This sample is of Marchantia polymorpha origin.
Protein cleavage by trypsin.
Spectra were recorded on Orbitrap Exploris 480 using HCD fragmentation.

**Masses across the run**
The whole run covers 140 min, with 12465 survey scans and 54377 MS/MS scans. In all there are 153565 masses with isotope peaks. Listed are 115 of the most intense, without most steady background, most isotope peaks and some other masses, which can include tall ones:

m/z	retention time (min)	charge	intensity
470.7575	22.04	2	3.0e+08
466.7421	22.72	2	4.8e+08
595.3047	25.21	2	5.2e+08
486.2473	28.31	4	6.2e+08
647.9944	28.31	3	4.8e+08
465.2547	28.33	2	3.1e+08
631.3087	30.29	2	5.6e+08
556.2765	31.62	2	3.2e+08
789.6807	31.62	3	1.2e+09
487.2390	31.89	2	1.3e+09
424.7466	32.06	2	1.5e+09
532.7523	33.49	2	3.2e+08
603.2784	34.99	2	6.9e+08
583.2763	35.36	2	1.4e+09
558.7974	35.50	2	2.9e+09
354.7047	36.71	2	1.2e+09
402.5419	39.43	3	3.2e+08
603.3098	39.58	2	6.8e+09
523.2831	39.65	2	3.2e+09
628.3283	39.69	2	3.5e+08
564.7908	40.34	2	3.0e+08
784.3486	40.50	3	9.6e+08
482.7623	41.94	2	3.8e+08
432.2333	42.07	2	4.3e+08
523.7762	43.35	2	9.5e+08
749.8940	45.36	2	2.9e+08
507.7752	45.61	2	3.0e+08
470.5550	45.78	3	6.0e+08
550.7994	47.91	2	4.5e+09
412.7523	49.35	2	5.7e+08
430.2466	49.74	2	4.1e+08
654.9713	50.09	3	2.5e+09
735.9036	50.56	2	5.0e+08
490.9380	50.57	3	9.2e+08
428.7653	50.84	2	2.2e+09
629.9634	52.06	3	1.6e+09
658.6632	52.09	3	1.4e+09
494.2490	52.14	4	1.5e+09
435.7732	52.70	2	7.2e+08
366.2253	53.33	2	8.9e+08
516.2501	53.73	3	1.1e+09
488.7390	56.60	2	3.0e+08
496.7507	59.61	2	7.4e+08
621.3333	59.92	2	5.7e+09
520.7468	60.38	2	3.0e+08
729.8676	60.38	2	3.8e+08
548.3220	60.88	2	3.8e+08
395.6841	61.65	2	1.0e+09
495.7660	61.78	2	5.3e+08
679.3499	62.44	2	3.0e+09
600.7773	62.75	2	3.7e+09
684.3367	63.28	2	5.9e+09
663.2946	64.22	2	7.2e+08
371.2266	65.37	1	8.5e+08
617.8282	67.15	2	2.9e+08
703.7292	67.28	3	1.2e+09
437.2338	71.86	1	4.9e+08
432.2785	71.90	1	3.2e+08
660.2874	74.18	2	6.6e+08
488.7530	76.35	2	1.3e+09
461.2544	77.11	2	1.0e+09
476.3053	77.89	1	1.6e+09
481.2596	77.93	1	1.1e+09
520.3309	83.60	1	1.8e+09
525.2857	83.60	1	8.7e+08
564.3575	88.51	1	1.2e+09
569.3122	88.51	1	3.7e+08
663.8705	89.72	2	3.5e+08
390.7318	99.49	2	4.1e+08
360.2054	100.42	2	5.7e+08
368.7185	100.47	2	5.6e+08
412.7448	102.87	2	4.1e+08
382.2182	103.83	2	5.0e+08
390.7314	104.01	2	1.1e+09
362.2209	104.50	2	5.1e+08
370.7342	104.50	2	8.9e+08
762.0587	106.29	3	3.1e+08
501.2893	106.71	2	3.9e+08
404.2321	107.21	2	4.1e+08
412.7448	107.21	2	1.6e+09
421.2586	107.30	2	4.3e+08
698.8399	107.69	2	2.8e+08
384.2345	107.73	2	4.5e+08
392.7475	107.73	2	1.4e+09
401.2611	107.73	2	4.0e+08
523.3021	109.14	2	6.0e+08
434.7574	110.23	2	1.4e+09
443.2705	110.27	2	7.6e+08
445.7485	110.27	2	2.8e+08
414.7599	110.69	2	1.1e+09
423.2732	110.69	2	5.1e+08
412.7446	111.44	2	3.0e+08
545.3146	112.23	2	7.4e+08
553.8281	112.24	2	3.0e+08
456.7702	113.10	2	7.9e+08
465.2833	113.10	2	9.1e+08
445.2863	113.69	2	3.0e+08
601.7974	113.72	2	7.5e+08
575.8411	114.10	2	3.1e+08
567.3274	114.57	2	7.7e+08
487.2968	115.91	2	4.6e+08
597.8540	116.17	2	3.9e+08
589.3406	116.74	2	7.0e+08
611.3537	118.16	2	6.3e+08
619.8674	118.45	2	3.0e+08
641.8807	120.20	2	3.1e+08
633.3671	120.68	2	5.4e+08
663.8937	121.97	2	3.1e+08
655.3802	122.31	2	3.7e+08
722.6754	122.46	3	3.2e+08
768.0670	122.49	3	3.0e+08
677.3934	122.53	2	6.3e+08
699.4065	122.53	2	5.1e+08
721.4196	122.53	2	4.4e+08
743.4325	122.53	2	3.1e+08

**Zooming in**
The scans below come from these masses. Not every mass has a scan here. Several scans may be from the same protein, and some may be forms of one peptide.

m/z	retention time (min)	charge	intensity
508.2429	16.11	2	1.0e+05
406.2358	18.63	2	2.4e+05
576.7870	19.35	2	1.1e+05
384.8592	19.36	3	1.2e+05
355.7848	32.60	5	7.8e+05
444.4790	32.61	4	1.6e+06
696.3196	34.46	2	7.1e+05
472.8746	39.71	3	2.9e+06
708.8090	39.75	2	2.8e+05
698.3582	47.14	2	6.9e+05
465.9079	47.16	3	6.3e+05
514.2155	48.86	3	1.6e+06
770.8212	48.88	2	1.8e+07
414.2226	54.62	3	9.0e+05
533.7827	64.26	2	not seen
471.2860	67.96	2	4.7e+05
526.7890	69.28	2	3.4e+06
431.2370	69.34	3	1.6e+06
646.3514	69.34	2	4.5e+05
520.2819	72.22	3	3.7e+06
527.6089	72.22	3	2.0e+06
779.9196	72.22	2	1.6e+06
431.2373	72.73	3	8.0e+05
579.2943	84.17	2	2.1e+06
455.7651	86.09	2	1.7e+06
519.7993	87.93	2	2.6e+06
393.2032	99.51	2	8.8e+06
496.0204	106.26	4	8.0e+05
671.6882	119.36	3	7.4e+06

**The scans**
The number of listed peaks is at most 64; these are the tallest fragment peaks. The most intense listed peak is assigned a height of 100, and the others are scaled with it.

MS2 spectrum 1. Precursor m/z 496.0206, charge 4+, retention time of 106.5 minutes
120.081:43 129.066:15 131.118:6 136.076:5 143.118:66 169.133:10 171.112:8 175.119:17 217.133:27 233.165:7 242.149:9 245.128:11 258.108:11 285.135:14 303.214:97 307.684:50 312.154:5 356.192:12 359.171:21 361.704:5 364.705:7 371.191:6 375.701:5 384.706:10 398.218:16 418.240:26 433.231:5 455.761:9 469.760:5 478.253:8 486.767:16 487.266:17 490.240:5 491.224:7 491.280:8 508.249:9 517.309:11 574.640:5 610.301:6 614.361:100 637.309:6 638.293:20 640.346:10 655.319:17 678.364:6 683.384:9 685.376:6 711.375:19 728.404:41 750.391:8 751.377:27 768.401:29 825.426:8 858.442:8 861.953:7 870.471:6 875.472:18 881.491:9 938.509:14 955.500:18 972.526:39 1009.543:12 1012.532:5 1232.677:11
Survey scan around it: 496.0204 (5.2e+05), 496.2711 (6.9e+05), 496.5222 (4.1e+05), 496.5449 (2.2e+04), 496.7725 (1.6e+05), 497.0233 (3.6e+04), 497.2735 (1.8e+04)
Ranking:
1. AGIQEIHFLPFNPVDKR, 99%
Ions assigned: 120.08 [imm. F], 129.07 [b2], 143.12 [internal GI-CO], 171.11 [internal GI], 175.12 [y1], 217.13 [internal PF-CO], 242.15 [b3], 245.13 [internal PF], 258.11 [internal QE], 285.14 [internal HF], 303.21 [y2], 307.68 [y5(2+)], 312.15 [internal PVD], 356.19 [y6-NH3(2+)], 359.17 [internal PFN], 364.71 [y6(2+)], 371.19 [internal IQE], 398.22 [internal IHF], 418.24 [y3], 478.25 [y8-NH3(2+)], 486.77 [y8(2+)], 487.27 [y8(2+)+i], 508.25 [internal QEIH], 517.31 [y4], 614.36 [y5], 685.38 [y11(2+)], 711.38 [y6-NH3], 728.40 [y6], 858.44 [y7-NH3], 861.95 [y14-NH3(2+)], 870.47 [y14(2+)], 875.47 [y7], 972.53 [y8], 1009.54 [b9], 1232.68 [y10]

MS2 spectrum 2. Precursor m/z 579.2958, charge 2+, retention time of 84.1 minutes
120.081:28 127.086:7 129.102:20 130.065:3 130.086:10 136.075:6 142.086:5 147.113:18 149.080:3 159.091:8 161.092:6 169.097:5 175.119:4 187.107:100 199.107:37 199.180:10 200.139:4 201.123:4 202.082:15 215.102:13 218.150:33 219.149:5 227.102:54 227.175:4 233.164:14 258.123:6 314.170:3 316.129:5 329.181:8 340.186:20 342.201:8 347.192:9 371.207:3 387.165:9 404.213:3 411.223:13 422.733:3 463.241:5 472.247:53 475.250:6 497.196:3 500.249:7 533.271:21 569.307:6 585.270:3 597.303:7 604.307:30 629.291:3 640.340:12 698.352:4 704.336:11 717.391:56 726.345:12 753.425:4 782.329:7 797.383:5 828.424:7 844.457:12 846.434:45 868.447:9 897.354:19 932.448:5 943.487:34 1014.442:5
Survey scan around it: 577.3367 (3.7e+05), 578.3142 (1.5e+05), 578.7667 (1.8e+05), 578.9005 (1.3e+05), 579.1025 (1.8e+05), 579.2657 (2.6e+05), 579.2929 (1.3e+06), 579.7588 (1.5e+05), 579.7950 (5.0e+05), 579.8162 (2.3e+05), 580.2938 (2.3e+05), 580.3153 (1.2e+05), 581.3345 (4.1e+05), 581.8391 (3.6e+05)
Ranking:
1. DVPELAWEAK, 99%
Ions assigned: 129.10 [y1-H2O], 130.09 [y1-NH3], 147.11 [y1], 159.09 [imm. W], 187.11 [a2], 199.11 [internal PE-CO], 200.14 [y2-H2O], 201.12 [y2-NH3], 215.10 [b2], 218.15 [y2], 227.10 [internal PE], 258.12 [internal AW], 314.17 [internal ELA], 316.13 [internal WE], 329.18 [y3-H2O], 340.19 [internal PEL], 347.19 [y3], 371.21 [internal LAW], 387.17 [internal AWE], 411.22 [internal PELA], 463.24 [y8-H2O(2+)], 472.25 [y8(2+)], 500.25 [internal ELAW], 533.27 [y4], 597.30 [internal PELAW], 604.31 [y5], 717.39 [y6], 726.35 [internal PELAWE], 828.42 [y7-H2O], 846.43 [y7], 943.49 [y8]

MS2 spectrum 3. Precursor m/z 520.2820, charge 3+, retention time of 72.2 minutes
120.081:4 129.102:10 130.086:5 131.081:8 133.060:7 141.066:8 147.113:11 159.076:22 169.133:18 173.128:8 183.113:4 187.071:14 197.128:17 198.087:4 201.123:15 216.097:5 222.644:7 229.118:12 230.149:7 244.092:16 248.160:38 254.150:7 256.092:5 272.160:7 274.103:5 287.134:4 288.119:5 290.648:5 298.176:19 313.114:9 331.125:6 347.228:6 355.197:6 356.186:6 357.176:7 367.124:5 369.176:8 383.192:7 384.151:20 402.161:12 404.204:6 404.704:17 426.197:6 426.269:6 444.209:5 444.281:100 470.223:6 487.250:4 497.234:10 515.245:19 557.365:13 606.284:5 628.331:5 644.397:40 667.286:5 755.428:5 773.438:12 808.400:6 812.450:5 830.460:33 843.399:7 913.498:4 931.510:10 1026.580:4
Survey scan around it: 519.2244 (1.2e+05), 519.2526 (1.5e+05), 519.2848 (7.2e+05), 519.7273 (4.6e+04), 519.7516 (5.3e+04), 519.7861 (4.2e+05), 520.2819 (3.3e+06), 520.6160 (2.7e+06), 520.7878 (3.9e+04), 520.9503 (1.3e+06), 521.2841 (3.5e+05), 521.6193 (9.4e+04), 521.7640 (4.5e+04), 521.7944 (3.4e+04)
Ranking:
1. IDQSALTGESLPVTK, 99%
Ions assigned: 129.10 [y1-H2O], 130.09 [y1-NH3], 131.08 [internal SA-CO], 141.07 [internal SA-H2O], 147.11 [y1], 159.08 [internal SA], 169.13 [internal PV-CO], 187.07 [internal GE], 197.13 [internal PV], 198.09 [internal QS-H2O], 201.12 [a2], 216.10 [internal QS], 222.64 [y4(2+)], 229.12 [b2], 230.15 [y2-H2O], 244.09 [internal DQ], 248.16 [y2], 254.15 [internal SAL-H2O], 256.09 [internal GES-H2O], 272.16 [internal SAL], 274.10 [internal GES], 287.13 [internal QSA], 288.12 [internal TGE], 298.18 [internal SLP], 313.11 [internal DQS-H2O], 331.13 [internal DQS], 347.23 [y3], 357.18 [b3], 402.16 [internal DQSA], 426.20 [b4-H2O], 426.27 [y4-H2O], 444.21 [b4], 444.28 [y4], 487.25 [a5], 497.23 [b5-H2O], 515.25 [b5], 557.37 [y5], 628.33 [b6], 644.40 [y6], 755.43 [y7-H2O], 773.44 [y7], 812.45 [y8-H2O], 830.46 [y8], 913.50 [y9-H2O], 931.51 [y9], 1026.58 [y10-H2O]

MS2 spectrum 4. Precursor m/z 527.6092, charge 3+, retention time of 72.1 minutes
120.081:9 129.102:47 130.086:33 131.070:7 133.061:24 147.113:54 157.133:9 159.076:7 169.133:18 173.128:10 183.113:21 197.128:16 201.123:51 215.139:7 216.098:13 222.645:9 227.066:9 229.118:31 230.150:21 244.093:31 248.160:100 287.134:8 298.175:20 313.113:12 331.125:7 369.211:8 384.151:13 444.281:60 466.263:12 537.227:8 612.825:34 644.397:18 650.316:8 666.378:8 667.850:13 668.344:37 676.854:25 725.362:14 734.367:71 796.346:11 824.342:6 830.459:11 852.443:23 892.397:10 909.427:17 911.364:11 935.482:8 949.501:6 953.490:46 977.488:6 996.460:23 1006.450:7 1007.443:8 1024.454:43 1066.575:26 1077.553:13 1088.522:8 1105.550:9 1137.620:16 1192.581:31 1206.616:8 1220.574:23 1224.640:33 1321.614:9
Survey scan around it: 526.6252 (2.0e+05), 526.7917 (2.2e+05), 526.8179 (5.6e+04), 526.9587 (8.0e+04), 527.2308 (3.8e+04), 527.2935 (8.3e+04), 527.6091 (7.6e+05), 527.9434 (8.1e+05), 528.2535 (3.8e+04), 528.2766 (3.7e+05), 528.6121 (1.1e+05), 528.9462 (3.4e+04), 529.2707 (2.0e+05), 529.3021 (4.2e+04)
Against scan 3, the neutral mass is about 21.98 Da heavier. Recurring here: that scan's b2, y1, y2, y4, y4(2+) and y6. Shifted by that mass: that scan's y8 to 852.44, y9 to 953.49.
Ranking:
1. IDQSALTGESLPVTK and a sodium ion in place of a proton (+21.982 Da), position not fixed by the fragments, 90%
Ions assigned: 129.10 [y1-H2O], 130.09 [y1-NH3], 147.11 [y1], 159.08 [internal SA], 169.13 [internal PV-CO], 197.13 [internal PV], 201.12 [a2], 215.14 [internal LT], 216.10 [internal QS], 222.65 [y4(2+)], 229.12 [b2], 230.15 [y2-H2O], 244.09 [internal DQ], 248.16 [y2], 287.13 [internal QSA], 298.18 [internal SLP], 313.11 [internal DQS-H2O], 331.13 [internal DQS], 444.28 [y4], 612.83 [y12(2+)], 644.40 [y6], 667.85 [y13-H2O(2+)], 668.34 [y13-NH3(2+)], 676.85 [y13(2+)], 725.36 [y14-H2O(2+)], 734.37 [y14(2+)], 852.44 [y8], 935.48 [y9-H2O], 953.49 [y9], 996.46 [a10], 1006.45 [b10-H2O], 1024.45 [b10], 1066.58 [y10], 1137.62 [y11], 1224.64 [y12]

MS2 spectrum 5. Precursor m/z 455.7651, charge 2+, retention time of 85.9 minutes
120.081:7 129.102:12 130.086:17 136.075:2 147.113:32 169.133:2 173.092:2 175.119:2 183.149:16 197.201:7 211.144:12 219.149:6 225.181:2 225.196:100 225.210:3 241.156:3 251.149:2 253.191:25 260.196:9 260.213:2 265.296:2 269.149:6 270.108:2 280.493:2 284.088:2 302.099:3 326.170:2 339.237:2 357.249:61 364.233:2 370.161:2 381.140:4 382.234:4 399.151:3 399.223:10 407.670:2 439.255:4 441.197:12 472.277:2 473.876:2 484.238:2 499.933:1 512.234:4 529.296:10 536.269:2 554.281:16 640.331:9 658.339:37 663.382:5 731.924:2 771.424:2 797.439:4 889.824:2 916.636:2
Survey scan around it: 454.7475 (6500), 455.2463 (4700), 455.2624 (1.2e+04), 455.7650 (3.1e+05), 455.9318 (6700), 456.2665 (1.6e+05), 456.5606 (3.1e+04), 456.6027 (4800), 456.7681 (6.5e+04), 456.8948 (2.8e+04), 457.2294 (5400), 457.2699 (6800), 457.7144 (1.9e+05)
Ranking:
1. (+26)-LLEGDPLK, 70%
Ions assigned: 129.10 [y1-H2O], 130.09 [y1-NH3], 147.11 [y1], 183.15 [internal PL-CO], 211.14 [internal PL], 225.20 [a2], 253.19 [b2], 260.20 [y2], 270.11 [internal GDP], 284.09 [internal EGD-H2O], 302.10 [internal EGD], 326.17 [internal DPL], 339.24 [y3-H2O], 357.25 [y3], 382.23 [b3], 399.15 [internal EGDP], 439.26 [b4], 472.28 [y4], 529.30 [y5], 536.27 [b5-H2O], 554.28 [b5], 640.33 [y6-H2O], 658.34 [y6], 771.42 [y7]

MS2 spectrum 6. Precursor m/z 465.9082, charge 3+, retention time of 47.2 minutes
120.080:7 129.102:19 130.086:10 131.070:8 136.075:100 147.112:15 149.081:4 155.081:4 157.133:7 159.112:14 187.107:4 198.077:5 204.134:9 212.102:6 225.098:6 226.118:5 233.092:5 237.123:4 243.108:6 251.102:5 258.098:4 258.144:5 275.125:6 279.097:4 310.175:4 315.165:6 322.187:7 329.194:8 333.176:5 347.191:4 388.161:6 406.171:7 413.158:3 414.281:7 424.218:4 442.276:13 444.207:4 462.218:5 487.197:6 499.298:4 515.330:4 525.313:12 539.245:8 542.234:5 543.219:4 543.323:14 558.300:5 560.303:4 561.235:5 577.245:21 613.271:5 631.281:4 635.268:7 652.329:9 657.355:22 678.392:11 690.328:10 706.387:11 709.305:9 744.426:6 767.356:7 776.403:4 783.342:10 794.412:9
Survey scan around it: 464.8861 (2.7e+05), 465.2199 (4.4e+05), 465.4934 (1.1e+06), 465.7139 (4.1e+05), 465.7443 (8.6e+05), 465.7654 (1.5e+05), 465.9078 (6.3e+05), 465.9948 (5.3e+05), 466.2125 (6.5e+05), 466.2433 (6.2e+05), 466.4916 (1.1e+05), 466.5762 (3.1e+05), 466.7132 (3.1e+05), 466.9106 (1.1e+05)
Ranking:
1. RTAITYIDEEGK, 99%
Ions assigned: 129.10 [y1-H2O], 130.09 [y1-NH3], 136.08 [imm. Y], 147.11 [y1], 187.11 [y2-NH3], 204.13 [y2], 315.17 [y3-H2O], 329.19 [b3], 333.18 [y3], 414.28 [a4], 442.28 [b4], 444.21 [y4-H2O], 462.22 [y4], 515.33 [a5], 525.31 [b5-H2O], 543.32 [b5], 577.25 [y5], 678.39 [a6], 690.33 [y6], 706.39 [b6]

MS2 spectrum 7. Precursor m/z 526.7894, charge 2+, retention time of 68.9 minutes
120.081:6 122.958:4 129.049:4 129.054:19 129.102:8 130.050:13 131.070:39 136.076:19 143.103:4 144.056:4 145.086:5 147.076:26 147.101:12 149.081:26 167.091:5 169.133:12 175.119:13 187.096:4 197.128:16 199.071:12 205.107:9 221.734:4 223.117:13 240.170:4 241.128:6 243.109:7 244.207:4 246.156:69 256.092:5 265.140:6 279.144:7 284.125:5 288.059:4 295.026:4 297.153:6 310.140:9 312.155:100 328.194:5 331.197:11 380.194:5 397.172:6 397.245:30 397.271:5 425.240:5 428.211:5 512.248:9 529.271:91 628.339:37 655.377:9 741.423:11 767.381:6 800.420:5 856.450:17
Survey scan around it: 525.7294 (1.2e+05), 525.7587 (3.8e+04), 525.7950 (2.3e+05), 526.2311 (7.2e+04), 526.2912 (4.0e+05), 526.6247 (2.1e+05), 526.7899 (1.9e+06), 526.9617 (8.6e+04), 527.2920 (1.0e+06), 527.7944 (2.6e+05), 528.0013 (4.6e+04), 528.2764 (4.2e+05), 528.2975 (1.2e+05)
Ranking:
1. (+26)-LGDIVPADAR, 85%
Ions assigned: 169.13 [a2], 175.12 [y1], 197.13 [b2], 246.16 [y2], 265.14 [y5(2+)], 284.13 [internal PAD], 312.16 [b3], 397.25 [a4], 425.24 [b4], 512.25 [y5-NH3], 529.27 [y5], 628.34 [y6], 741.42 [y7], 856.45 [y8]

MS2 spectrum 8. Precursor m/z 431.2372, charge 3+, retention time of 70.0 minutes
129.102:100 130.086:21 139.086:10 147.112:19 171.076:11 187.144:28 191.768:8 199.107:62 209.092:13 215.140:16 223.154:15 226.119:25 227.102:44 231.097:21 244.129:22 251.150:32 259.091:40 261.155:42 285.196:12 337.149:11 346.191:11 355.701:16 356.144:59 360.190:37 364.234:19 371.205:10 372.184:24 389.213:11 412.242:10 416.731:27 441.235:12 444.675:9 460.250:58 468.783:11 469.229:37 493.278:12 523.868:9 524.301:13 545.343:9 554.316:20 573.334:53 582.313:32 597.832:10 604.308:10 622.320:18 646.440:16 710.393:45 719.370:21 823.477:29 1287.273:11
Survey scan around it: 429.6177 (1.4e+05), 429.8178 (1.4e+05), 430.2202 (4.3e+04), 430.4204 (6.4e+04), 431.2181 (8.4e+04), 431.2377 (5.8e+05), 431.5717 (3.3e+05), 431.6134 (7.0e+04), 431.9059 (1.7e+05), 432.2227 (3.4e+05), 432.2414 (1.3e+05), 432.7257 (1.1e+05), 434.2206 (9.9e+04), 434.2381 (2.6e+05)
Ranking:
1. PEEILHLAQNK, 99%
Ions assigned: 129.10 [y1-H2O], 130.09 [y1-NH3], 147.11 [y1], 199.11 [a2], 209.09 [b2-H2O], 223.15 [internal LH-CO], 227.10 [b2], 231.10 [internal EE-CO], 244.13 [y2-NH3], 251.15 [internal LH], 259.09 [internal EE], 261.16 [y2], 355.70 [y6(2+)], 356.14 [b3], 360.19 [b6(2+)], 364.23 [internal ILH], 371.21 [y3-H2O], 372.18 [y3-NH3], 389.21 [y3], 412.24 [y7(2+)], 416.73 [b7(2+)], 441.24 [a4], 460.25 [y4], 468.78 [y8(2+)], 469.23 [b4], 493.28 [internal EILH], 524.30 [y9-H2O(2+)], 554.32 [a5], 573.33 [y5], 582.31 [b5], 597.83 [y10(2+)], 710.39 [y6], 719.37 [b6], 823.48 [y7]

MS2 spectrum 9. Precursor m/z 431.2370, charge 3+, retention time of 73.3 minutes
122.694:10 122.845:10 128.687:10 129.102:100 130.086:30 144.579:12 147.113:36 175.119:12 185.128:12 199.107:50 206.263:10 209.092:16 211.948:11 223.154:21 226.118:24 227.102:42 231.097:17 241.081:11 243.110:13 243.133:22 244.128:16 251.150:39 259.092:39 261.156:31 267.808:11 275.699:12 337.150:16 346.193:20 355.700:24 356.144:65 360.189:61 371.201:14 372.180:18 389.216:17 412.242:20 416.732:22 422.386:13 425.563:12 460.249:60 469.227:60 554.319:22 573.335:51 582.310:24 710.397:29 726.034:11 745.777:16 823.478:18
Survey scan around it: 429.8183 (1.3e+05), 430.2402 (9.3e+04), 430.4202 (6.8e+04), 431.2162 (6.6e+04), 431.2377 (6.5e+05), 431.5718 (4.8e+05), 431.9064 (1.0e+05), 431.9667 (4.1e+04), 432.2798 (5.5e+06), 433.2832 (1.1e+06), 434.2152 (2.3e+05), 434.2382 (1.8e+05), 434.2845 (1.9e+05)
Same precursor as scan 8, but 3 min later. The peaks in common include scan 8's y2, y3, y4, y5, y6, y6(2+), y7 and y7(2+).
Ranking:
1. PEEILHLAQNK, 99%
Ions assigned: 129.10 [y1-H2O], 130.09 [y1-NH3], 147.11 [y1], 185.13 [internal LA], 199.11 [a2], 209.09 [b2-H2O], 223.15 [internal LH-CO], 227.10 [b2], 231.10 [internal EE-CO], 241.08 [internal EE-H2O], 243.11 [internal QN], 243.13 [internal EI], 244.13 [y2-NH3], 251.15 [internal LH], 259.09 [internal EE], 261.16 [y2], 355.70 [y6(2+)], 356.14 [b3], 360.19 [b6(2+)], 371.20 [y3-H2O], 389.22 [y3], 412.24 [y7(2+)], 416.73 [b7(2+)], 425.56 [p-NH3(3+)], 460.25 [y4], 469.23 [b4], 554.32 [a5], 573.34 [y5], 582.31 [b5], 710.40 [y6], 823.48 [y7]

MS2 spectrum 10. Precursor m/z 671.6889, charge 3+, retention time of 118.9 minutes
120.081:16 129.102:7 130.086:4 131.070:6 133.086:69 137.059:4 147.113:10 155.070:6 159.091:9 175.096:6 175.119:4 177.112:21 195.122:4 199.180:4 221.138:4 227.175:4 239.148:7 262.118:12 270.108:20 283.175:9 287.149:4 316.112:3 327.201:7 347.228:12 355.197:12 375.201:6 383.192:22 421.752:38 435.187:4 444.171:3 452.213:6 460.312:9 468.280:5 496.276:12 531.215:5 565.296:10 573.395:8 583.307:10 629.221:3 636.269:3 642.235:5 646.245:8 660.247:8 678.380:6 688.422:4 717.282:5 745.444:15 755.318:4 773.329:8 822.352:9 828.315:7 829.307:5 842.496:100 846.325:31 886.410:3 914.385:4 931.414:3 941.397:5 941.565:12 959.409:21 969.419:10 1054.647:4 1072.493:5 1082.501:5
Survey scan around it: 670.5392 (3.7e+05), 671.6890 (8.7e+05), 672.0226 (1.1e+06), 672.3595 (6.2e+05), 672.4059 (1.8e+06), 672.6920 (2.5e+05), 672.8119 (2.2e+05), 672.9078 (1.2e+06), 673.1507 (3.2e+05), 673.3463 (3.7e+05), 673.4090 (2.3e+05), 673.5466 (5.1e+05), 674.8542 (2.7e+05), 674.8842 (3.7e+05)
Ranking:
1. WSEQDAEILVPGDIISIK, 99%
Ions assigned: 129.10 [y1-H2O], 130.09 [y1-NH3], 147.11 [y1], 159.09 [imm. W], 199.18 [internal IL-CO], 227.18 [internal IL], 270.11 [internal PGD], 316.11 [internal DAE], 347.23 [y3], 383.19 [internal PGDI], 421.75 [y8(2+)], 444.17 [internal EQDA], 460.31 [y4], 496.28 [internal PGDII], 531.22 [b4], 573.40 [y5], 583.31 [internal PGDIIS], 629.22 [b5-NH3], 646.25 [b5], 688.42 [y6], 717.28 [b6], 745.44 [y7], 828.32 [b7-H2O], 842.50 [y8], 846.33 [b7], 931.41 [a8], 941.40 [b8-H2O], 941.57 [y9], 959.41 [b8], 1054.65 [y10], 1072.49 [b9]

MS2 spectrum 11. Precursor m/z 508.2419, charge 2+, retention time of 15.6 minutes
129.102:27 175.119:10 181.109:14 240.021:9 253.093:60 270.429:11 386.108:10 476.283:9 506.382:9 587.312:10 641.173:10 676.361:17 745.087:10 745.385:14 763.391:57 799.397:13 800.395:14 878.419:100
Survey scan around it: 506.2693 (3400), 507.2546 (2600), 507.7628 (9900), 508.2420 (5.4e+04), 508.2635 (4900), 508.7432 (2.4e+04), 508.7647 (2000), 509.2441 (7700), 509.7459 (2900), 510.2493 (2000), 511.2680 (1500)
Ranking:
1. HDSAETISR, 99%
Ions assigned: 175.12 [y1], 253.09 [b2], 476.28 [y4], 587.31 [y5-H2O], 676.36 [y6], 745.39 [y7-H2O], 763.39 [y7], 878.42 [y8]

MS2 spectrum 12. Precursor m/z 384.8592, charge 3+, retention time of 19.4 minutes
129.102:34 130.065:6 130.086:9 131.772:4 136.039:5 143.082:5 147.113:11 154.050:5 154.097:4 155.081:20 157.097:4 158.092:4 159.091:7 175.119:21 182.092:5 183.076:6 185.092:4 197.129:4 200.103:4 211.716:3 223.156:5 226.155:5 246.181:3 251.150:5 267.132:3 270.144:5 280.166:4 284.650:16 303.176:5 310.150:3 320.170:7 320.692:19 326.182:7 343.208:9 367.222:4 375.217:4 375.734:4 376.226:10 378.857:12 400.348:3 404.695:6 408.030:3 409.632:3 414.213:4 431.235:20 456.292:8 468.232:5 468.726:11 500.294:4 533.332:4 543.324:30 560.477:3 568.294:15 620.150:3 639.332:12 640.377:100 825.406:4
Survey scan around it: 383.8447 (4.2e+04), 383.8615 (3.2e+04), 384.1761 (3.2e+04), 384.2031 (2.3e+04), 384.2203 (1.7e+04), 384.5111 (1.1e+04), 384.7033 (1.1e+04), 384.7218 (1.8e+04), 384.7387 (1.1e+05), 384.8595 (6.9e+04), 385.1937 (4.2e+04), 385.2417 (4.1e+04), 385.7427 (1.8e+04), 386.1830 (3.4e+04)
Ranking:
1. QAQWAHQQR, 99%
Ions assigned: 158.09 [y1-NH3], 159.09 [imm. W], 175.12 [y1], 182.09 [b2-H2O], 183.08 [b2-NH3], 200.10 [b2], 284.65 [y4(2+)], 303.18 [y2], 310.15 [b3-H2O], 320.17 [y5(2+)], 378.86 [p-H2O(3+)], 404.70 [y6-NH3(2+)], 414.21 [y3-NH3], 431.24 [y3], 468.73 [y7-NH3(2+)], 568.29 [y4], 639.33 [y5], 825.41 [y6]

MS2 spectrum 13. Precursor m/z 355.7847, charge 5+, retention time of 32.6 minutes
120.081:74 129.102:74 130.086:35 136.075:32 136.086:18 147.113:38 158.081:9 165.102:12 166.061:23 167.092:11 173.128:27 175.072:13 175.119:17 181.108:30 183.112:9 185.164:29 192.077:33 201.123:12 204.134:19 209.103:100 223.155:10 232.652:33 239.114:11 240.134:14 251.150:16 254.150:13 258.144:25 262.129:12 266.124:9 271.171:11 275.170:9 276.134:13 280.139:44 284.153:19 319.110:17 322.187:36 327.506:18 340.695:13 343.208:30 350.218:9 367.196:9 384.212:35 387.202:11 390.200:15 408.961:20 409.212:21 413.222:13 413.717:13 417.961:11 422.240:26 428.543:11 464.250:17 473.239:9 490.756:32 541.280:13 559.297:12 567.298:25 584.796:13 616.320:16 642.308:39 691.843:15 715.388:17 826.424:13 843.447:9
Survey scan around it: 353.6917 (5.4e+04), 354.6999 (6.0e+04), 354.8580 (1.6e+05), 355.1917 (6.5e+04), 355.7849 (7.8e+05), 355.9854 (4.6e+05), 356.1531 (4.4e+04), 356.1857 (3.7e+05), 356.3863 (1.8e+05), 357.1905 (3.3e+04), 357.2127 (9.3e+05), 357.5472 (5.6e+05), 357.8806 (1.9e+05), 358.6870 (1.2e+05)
Ranking:
1. AAHLVDSTHQVGHFQK, 98%
Ions assigned: 120.08 [imm. F], 129.10 [y1-H2O], 130.09 [y1-NH3], 147.11 [y1], 258.14 [y2-NH3], 262.13 [b3-H2O], 275.17 [y2], 280.14 [b3], 322.19 [internal AHL], 327.51 [y8(3+)], 350.22 [internal HLV], 387.20 [b11(3+)], 390.20 [y10(3+)], 413.72 [y7-NH3(2+)], 422.24 [y3], 428.54 [y11(3+)], 490.76 [y8(2+)], 541.28 [y9(2+)], 559.30 [y4], 584.80 [y10(2+)], 616.32 [y5], 642.31 [y11(2+)], 691.84 [y12(2+)], 715.39 [y6], 826.42 [y7-NH3], 843.45 [y7]

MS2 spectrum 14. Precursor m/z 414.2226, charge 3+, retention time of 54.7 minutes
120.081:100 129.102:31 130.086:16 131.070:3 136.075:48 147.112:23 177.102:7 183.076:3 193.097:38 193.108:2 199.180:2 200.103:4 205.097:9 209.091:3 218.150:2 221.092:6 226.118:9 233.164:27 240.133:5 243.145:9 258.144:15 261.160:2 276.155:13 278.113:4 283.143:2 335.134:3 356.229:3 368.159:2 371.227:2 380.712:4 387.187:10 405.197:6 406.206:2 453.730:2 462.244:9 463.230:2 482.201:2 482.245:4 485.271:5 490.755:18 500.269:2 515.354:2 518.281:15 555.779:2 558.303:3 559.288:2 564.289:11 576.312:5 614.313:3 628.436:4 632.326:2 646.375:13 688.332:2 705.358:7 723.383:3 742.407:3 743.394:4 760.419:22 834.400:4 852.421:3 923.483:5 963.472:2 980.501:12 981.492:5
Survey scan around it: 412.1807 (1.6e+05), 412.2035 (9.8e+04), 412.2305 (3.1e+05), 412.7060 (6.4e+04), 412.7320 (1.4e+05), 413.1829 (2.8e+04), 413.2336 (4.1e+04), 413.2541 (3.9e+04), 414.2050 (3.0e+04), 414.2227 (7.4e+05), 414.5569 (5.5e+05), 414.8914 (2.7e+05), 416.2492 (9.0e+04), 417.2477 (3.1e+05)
Ranking:
1. LFGYNKLEEK, 50%
2. IFGYNKLEEK, 50%
Mass alone cannot separate the I and L versions.
Ions assigned (best match): 120.08 [imm. F], 129.10 [y1-H2O], 130.09 [y1-NH3], 136.08 [imm. Y], 147.11 [y1], 177.10 [internal FG-CO], 193.10 [internal GY-CO], 205.10 [internal FG], 221.09 [internal GY], 233.16 [a2], 243.15 [internal NK], 258.14 [y2-H2O], 261.16 [b2], 276.16 [y2], 278.11 [internal YN], 335.13 [internal GYN], 356.23 [internal NKL], 368.16 [internal FGY], 371.23 [internal KLE], 380.71 [y6(2+)], 387.19 [y3-H2O], 405.20 [y3], 406.21 [internal YNK], 453.73 [y7-NH3(2+)], 462.24 [y7(2+)], 463.23 [b4-H2O], 482.20 [internal FGYN], 482.25 [y8-NH3(2+)], 485.27 [internal NKLE], 490.76 [y8(2+)], 500.27 [y4-H2O], 518.28 [y4], 555.78 [y9-NH3(2+)], 564.29 [y9(2+)], 646.38 [y5], 723.38 [b6], 742.41 [y6-H2O], 743.39 [y6-NH3], 760.42 [y6], 923.48 [y7], 963.47 [y8-NH3], 980.50 [y8]

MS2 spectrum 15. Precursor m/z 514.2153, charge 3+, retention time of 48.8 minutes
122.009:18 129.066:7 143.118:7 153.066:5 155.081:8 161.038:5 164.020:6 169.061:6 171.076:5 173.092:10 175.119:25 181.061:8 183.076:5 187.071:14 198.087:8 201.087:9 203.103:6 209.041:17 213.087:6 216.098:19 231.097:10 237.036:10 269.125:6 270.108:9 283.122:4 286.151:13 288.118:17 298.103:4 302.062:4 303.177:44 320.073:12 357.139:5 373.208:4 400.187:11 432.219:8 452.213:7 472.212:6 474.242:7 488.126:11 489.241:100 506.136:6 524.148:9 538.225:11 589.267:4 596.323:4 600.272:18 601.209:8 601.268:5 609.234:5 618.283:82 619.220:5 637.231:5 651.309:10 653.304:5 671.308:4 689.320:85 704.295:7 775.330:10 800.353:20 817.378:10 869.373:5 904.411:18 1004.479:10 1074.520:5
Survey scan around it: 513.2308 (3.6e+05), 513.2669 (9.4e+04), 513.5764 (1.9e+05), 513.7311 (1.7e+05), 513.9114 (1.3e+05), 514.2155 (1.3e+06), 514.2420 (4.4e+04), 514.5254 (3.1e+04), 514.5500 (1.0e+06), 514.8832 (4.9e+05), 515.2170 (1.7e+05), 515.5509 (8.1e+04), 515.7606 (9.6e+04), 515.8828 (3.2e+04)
Ranking:
1. C(mmts)STEGLSQAEGEQR, 99%
Ions assigned: 122.01 [a1], 169.06 [internal EG-H2O], 173.09 [internal AE-CO], 175.12 [y1], 183.08 [internal AE-H2O], 187.07 [internal EG], 198.09 [internal SQ-H2O], 201.09 [internal AE], 203.10 [internal TE-CO], 209.04 [a2], 213.09 [internal TE-H2O], 216.10 [internal SQ], 231.10 [internal TE], 237.04 [b2], 270.11 [internal TEG-H2O], 286.15 [y2-NH3], 288.12 [internal TEG], 303.18 [y2], 320.07 [b3-H2O], 400.19 [y7-H2O(2+)], 432.22 [y3], 472.21 [y4-NH3], 489.24 [y4], 506.14 [b5-H2O], 524.15 [b5], 600.27 [y5-H2O], 609.23 [a6], 618.28 [y5], 619.22 [b6-H2O], 637.23 [b6], 671.31 [y6-H2O], 689.32 [y6], 800.35 [y7-NH3], 817.38 [y7], 904.41 [y8], 1074.52 [y10]

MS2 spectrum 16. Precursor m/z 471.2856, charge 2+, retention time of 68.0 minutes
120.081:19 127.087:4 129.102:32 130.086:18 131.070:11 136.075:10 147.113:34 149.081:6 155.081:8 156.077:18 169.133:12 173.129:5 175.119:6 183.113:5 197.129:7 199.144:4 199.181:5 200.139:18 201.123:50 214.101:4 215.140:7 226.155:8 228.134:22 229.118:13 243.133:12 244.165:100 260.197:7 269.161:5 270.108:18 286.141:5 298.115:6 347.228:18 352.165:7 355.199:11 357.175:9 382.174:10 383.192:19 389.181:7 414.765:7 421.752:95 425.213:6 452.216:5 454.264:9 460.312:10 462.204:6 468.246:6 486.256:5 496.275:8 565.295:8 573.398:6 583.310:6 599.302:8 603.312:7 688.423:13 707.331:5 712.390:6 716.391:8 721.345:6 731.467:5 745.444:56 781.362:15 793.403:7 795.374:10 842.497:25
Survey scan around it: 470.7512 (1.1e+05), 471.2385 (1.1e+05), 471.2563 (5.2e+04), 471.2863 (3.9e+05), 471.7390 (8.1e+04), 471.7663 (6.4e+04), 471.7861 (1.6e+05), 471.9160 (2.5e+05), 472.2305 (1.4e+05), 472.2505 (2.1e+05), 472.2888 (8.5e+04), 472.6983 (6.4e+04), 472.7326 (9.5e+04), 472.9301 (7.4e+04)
Relative to scan 10, the neutral mass is about 1071.49 Da lighter. The peaks in common include scan 10's y1, y3, y4, y5, y6, y7, y8 and y8(2+).
Ranking:
1. VPGDIISIK, 99%
Ions assigned: 129.10 [y1-H2O], 130.09 [y1-NH3], 147.11 [y1], 169.13 [a2], 197.13 [b2], 226.16 [a3], 260.20 [y2], 270.11 [internal PGD], 286.14 [internal GDI], 347.23 [y3], 383.19 [internal PGDI], 421.75 [y8(2+)], 460.31 [y4], 496.28 [internal PGDII], 573.40 [y5], 583.31 [internal PGDIIS], 688.42 [y6], 745.44 [y7], 842.50 [y8]

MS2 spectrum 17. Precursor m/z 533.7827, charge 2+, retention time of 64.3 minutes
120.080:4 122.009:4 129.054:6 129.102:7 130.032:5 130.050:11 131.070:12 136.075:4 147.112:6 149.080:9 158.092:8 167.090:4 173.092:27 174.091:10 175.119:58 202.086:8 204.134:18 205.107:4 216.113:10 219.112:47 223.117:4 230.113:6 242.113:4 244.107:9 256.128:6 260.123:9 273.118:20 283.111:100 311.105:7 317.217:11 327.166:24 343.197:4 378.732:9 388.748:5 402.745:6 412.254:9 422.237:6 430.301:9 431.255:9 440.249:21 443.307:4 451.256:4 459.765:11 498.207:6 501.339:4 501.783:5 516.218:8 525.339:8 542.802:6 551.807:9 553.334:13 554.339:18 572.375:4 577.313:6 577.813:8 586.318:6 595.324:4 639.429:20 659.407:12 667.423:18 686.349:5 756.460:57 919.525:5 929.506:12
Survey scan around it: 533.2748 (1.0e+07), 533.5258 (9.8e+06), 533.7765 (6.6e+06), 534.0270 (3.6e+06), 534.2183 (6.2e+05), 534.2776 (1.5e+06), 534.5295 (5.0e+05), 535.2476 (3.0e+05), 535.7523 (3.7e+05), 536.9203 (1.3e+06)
Ranking:
1. M(ox)YPSAALLGK, 99%
Ions assigned: 129.10 [y1-H2O], 136.08 [imm. Y], 147.11 [y1], 204.13 [y2], 230.11 [internal SAA], 256.13 [internal PSA], 283.11 [a2], 311.11 [b2], 317.22 [y3], 327.17 [internal PSAA], 343.20 [internal SAAL], 378.73 [y8(2+)], 430.30 [y4], 440.25 [internal PSAAL], 451.26 [y9-H2O(2+)], 501.34 [y5], 501.78 [p-CH4SO(2+)], 553.33 [internal PSAALL], 572.38 [y6], 659.41 [y7], 686.35 [b7-CH4SO], 756.46 [y8], 919.53 [y9]

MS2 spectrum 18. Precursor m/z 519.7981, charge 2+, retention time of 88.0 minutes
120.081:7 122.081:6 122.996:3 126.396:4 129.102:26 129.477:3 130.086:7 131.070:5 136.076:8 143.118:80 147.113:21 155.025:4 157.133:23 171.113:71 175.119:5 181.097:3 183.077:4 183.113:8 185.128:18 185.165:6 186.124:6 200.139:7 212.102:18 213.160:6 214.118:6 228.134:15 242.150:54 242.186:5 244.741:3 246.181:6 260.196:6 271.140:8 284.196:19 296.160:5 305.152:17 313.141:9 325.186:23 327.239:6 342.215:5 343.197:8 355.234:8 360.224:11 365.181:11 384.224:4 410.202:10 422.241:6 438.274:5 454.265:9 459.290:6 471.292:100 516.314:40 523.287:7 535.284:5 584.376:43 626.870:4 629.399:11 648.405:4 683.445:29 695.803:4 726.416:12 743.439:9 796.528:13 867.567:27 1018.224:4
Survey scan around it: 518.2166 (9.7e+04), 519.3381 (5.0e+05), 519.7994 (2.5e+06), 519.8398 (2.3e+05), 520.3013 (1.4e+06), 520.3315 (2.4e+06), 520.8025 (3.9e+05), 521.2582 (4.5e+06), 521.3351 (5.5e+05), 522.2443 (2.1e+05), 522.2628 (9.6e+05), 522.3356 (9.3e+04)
Ranking:
1. (pyro)-QALNLGVNVK, 99%
Ions assigned: 129.10 [y1-H2O], 130.09 [y1-NH3], 147.11 [y1], 183.08 [b2], 246.18 [y2], 296.16 [b3], 342.22 [y3-H2O], 343.20 [y3-NH3], 360.22 [y3], 410.20 [b4], 459.29 [y4], 516.31 [y5], 523.29 [b5], 629.40 [y6], 726.42 [y7-NH3], 743.44 [y7]
Probable second peptide in the scan: AVALVLPNLK (2+, m/z 519.34): 171.11 [b2], 242.15 [b3], 260.20 [y2], 355.23 [b4], 471.29 [y4], 584.38 [y5], 683.45 [y6], 796.53 [y7], 867.57 [y8]

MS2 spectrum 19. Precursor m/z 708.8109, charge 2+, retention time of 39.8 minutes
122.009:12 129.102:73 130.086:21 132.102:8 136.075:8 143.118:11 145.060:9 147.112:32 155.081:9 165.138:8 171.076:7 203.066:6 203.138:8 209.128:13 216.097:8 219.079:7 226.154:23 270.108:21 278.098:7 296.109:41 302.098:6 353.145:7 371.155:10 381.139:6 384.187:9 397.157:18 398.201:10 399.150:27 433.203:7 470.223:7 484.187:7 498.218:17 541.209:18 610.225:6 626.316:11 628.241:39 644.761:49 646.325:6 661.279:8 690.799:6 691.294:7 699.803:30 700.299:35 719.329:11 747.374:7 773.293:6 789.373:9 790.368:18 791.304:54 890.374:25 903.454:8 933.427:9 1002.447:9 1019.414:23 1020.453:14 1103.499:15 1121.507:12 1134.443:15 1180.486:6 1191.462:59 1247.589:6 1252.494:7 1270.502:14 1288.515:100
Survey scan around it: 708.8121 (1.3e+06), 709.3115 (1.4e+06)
Ranking:
1. KPGDEVYSGSTC(mmts)K, 99%
Ions assigned: 129.10 [y1-H2O], 130.09 [y1-NH3], 136.08 [imm. Y], 145.06 [internal SG], 147.11 [y1], 155.08 [internal PG], 209.13 [b2-NH3], 226.15 [b2], 270.11 [internal PGD], 278.10 [y2-H2O], 296.11 [y2], 302.10 [internal GDE], 397.16 [y3], 398.20 [b4], 399.15 [internal PGDE], 484.19 [y4], 498.22 [internal PGDEV], 541.21 [y5], 610.23 [y6-H2O], 626.32 [b6], 628.24 [y6], 644.76 [y12(2+)], 661.28 [internal PGDEVY], 699.80 [p-H2O(2+)], 700.30 [p-NH3(2+)], 773.29 [y7-H2O], 789.37 [b7], 791.30 [y7], 890.37 [y8], 933.43 [b9], 1002.45 [b10-H2O], 1019.41 [y9], 1020.45 [b10], 1103.50 [b11-H2O], 1121.51 [b11], 1134.44 [y10], 1191.46 [y11], 1252.49 [b12-H2O], 1270.50 [b12], 1288.52 [y12]

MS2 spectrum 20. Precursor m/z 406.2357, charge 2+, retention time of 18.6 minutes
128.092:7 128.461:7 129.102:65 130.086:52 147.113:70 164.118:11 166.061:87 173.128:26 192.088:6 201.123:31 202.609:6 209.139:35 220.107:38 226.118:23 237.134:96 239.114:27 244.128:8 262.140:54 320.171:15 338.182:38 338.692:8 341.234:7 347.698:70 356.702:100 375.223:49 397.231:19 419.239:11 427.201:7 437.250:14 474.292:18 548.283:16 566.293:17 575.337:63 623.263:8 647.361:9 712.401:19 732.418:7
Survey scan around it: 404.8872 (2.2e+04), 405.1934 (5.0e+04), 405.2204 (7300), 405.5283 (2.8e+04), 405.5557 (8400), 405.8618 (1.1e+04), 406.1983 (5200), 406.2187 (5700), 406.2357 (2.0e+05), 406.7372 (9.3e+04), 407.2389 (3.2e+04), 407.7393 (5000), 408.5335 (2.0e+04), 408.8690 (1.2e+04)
Ranking:
1. VHTVIDK, 99%
Ions assigned: 129.10 [y1-H2O], 130.09 [y1-NH3], 147.11 [y1], 173.13 [internal TV-CO], 201.12 [internal TV], 209.14 [a2], 237.13 [b2], 239.11 [internal HT], 244.13 [y2-H2O], 262.14 [y2], 320.17 [b3-H2O], 338.18 [b3], 347.70 [y6-H2O(2+)], 356.70 [y6(2+)], 375.22 [y3], 397.23 [p-H2O(2+)], 419.24 [b4-H2O], 437.25 [b4], 474.29 [y4], 575.34 [y5], 712.40 [y6]

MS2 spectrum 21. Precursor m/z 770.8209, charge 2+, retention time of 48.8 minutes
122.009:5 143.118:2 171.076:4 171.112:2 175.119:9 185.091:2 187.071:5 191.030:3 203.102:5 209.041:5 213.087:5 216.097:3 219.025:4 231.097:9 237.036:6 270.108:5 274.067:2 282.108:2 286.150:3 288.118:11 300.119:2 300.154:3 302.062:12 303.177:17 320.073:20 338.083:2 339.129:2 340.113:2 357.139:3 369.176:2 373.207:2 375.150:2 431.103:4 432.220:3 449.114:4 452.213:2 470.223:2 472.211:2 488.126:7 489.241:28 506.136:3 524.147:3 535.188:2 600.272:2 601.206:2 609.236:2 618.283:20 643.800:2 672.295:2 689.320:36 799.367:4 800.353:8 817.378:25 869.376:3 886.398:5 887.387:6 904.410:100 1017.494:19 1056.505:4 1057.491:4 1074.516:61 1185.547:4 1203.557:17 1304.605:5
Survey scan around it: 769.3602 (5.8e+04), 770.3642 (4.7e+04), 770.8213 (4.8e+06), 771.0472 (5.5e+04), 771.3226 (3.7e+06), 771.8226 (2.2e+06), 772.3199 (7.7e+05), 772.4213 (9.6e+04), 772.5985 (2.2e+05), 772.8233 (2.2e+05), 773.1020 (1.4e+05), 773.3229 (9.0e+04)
The same neutral mass as scan 15, at another charge and at about the same time. The peaks in common include that scan's y2, y3, y4, y5, y6, y7, y8 and y10.
Ranking:
1. C(mmts)STEGLSQAEGEQR, 99%
Ions assigned: 122.01 [a1], 143.12 [internal GL-CO], 171.11 [internal GL], 175.12 [y1], 187.07 [internal EG], 203.10 [internal TE-CO], 209.04 [a2], 213.09 [internal TE-H2O], 216.10 [internal SQ], 219.03 [b2-H2O], 231.10 [internal TE], 237.04 [b2], 270.11 [internal TEG-H2O], 286.15 [y2-NH3], 288.12 [internal TEG], 300.15 [internal EGL], 303.18 [y2], 320.07 [b3-H2O], 338.08 [b3], 375.15 [internal STEG], 432.22 [y3], 449.11 [b4-H2O], 472.21 [y4-NH3], 489.24 [y4], 506.14 [b5-H2O], 524.15 [b5], 600.27 [y5-H2O], 618.28 [y5], 643.80 [y12-H2O(2+)], 672.30 [y6-NH3], 689.32 [y6], 799.37 [y7-H2O], 800.35 [y7-NH3], 817.38 [y7], 886.40 [y8-H2O], 887.39 [y8-NH3], 904.41 [y8], 1017.49 [y9], 1056.51 [y10-H2O], 1057.49 [y10-NH3], 1074.52 [y10], 1185.55 [y11-H2O], 1203.56 [y11], 1304.61 [y12]

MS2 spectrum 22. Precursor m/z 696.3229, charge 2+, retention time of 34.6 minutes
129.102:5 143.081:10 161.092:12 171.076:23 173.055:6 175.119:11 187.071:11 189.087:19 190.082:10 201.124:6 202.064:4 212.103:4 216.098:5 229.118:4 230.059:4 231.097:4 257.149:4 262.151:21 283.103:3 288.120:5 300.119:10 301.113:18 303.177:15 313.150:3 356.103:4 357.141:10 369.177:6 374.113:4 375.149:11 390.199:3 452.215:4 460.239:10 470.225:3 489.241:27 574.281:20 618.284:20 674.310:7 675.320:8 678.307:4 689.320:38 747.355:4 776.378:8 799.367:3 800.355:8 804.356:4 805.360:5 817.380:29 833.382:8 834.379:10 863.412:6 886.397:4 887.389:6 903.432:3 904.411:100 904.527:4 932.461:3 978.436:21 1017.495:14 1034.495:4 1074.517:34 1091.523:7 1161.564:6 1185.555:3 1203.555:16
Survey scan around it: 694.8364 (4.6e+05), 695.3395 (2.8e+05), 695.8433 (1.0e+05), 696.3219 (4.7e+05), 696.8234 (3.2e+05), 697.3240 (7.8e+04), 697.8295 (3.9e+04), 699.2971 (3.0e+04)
Compared with scan 15, the neutral mass is about 148.99 Da lighter. Recurring here: that scan's y1, y2, y4, y5, y6, y7, y8 and y10. Shifted by that mass: that scan's b5 to 375.15 (b4 here).
Ranking:
1. STEGLSQAEGEQR, 99%
Ions assigned: 161.09 [a2], 171.08 [b2-H2O], 175.12 [y1], 187.07 [internal EG], 189.09 [b2], 201.12 [internal LS], 216.10 [internal SQ], 231.10 [internal TE], 288.12 [internal TEG], 300.12 [b3-H2O], 303.18 [y2], 357.14 [b4-H2O], 375.15 [b4], 470.23 [b5-H2O], 489.24 [y4], 618.28 [y5], 689.32 [y6], 799.37 [y7-H2O], 800.36 [y7-NH3], 817.38 [y7], 886.40 [y8-H2O], 887.39 [y8-NH3], 904.41 [y8], 1017.50 [y9], 1074.52 [y10], 1185.56 [y11-H2O], 1203.56 [y11]

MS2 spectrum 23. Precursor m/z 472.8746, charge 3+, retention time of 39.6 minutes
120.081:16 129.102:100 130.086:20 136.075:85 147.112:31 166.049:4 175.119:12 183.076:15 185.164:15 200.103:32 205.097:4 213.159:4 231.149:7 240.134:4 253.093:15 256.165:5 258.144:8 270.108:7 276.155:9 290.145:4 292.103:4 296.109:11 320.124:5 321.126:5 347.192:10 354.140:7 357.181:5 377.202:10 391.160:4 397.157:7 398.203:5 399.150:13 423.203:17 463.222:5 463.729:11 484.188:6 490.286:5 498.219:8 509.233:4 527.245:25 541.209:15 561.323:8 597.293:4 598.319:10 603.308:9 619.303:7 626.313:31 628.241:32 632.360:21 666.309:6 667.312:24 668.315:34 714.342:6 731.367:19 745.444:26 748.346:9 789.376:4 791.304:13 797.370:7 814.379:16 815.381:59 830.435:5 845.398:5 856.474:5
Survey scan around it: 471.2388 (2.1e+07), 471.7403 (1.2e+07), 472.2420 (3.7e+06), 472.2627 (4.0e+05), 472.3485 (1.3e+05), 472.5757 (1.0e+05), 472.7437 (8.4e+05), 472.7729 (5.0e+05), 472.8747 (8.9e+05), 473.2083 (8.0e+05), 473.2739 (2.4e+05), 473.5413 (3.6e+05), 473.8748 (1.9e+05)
The same neutral mass as scan 19, in a different charge state and at about the same time. Shared peaks include that scan's b7, y1, y2, y3, y4, y5, y6 and y7.
Ranking:
1. KPGDEVYSGSTC(mmts)K, 99%
Ions assigned: 129.10 [y1-H2O], 130.09 [y1-NH3], 136.08 [imm. Y], 147.11 [y1], 270.11 [internal PGD], 296.11 [y2], 397.16 [y3], 398.20 [b4], 399.15 [internal PGDE], 484.19 [y4], 498.22 [internal PGDEV], 509.23 [b5-H2O], 527.25 [b5], 541.21 [y5], 598.32 [a6], 626.31 [b6], 628.24 [y6], 789.38 [b7], 791.30 [y7]
Probable second peptide in the scan: AQIAAITEK (2+, m/z 472.77): 200.10 [b2], 276.16 [y2], 377.20 [y3], 490.29 [y4], 561.32 [y5], 632.36 [y6], 745.44 [y7]

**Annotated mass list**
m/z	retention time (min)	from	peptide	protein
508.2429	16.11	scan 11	HDSAETISR	a variant or close relative of Plasma membrane ATPase (A0AAF6B024)
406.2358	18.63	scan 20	VHTVIDK	a variant or close relative of Plasma membrane ATPase (A0AAF6B024)
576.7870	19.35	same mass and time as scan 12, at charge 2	QAQWAHQQR	a variant or close relative of Plasma membrane ATPase (A0AAF6B024)
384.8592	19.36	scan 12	QAQWAHQQR	a variant or close relative of Plasma membrane ATPase (A0AAF6B024)
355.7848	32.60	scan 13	AAHLVDSTHQVGHFQK	Plasma membrane ATPase (A0AAF6B024)
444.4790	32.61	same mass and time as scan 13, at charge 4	AAHLVDSTHQVGHFQK	Plasma membrane ATPase (A0AAF6B024)
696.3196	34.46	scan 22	STEGLSQAEGEQR	Plasma membrane ATPase (A0AAF6B024)
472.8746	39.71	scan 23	KPGDEVYSGSTC(mmts)K	Plasma membrane ATPase (A0AAF6B024)
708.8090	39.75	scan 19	KPGDEVYSGSTC(mmts)K	Plasma membrane ATPase (A0AAF6B024)
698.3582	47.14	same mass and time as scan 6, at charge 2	RTAITYIDEEGK	a variant or close relative of Plasma membrane ATPase (A0AAF6B024)
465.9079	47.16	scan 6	RTAITYIDEEGK	a variant or close relative of Plasma membrane ATPase (A0AAF6B024)
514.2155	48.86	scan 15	C(mmts)STEGLSQAEGEQR	Plasma membrane ATPase (A0AAF6B024)
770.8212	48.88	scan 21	C(mmts)STEGLSQAEGEQR	Plasma membrane ATPase (A0AAF6B024)
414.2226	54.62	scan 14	LFGYNKLEEK (I or L uncertain)	Plasma membrane ATPase (A0AAF6B024)
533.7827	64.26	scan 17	M(ox)YPSAALLGK	a variant or close relative of Plasma membrane ATPase (A0AAF6B024)
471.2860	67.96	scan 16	VPGDIISIK	Plasma membrane ATPase (A0AAF6B024)
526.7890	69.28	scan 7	(+26)-LGDIVPADAR	Plasma membrane ATPase (A0AAF6B024)
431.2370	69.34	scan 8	PEEILHLAQNK	a variant or close relative of Plasma membrane ATPase (A0AAF6B024)
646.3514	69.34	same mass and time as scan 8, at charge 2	PEEILHLAQNK	a variant or close relative of Plasma membrane ATPase (A0AAF6B024)
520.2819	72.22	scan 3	IDQSALTGESLPVTK	Plasma membrane ATPase (A0AAF6B024)
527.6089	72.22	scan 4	IDQSALTGESLPVTK with a sodium ion in place of a proton (+21.982 Da); the site is not settled	Plasma membrane ATPase (A0AAF6B024)
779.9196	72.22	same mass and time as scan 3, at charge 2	IDQSALTGESLPVTK	Plasma membrane ATPase (A0AAF6B024)
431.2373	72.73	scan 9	PEEILHLAQNK	a variant or close relative of Plasma membrane ATPase (A0AAF6B024)
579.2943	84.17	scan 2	DVPELAWEAK	a variant or close relative of Plasma membrane ATPase (A0AAF6B024)
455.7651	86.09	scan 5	(+26)-LLEGDPLK (uncertain)	Plasma membrane ATPase (A0AAF6B024), if the peptide is right
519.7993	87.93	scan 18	(pyro)-QALNLGVNVK	a variant or close relative of Plasma membrane ATPase (A0AAF6B024)
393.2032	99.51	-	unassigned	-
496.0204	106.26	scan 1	AGIQEIHFLPFNPVDKR	a variant or close relative of Plasma membrane ATPase (A0AAF6B024)
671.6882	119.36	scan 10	WSEQDAEILVPGDIISIK	Plasma membrane ATPase (A0AAF6B024)

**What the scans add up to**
- Scans 1, 2, 3, 4, 6, 7, 8, 9, 10, 11, 12, 13, 14, 15, 16, 17, 18, 19, 20, 21, 22 and 23: 18 peptides of Plasma membrane ATPase (Mp_3g12390, A0AAF6B024) or of its close relatives. Scan 5 may belong here too.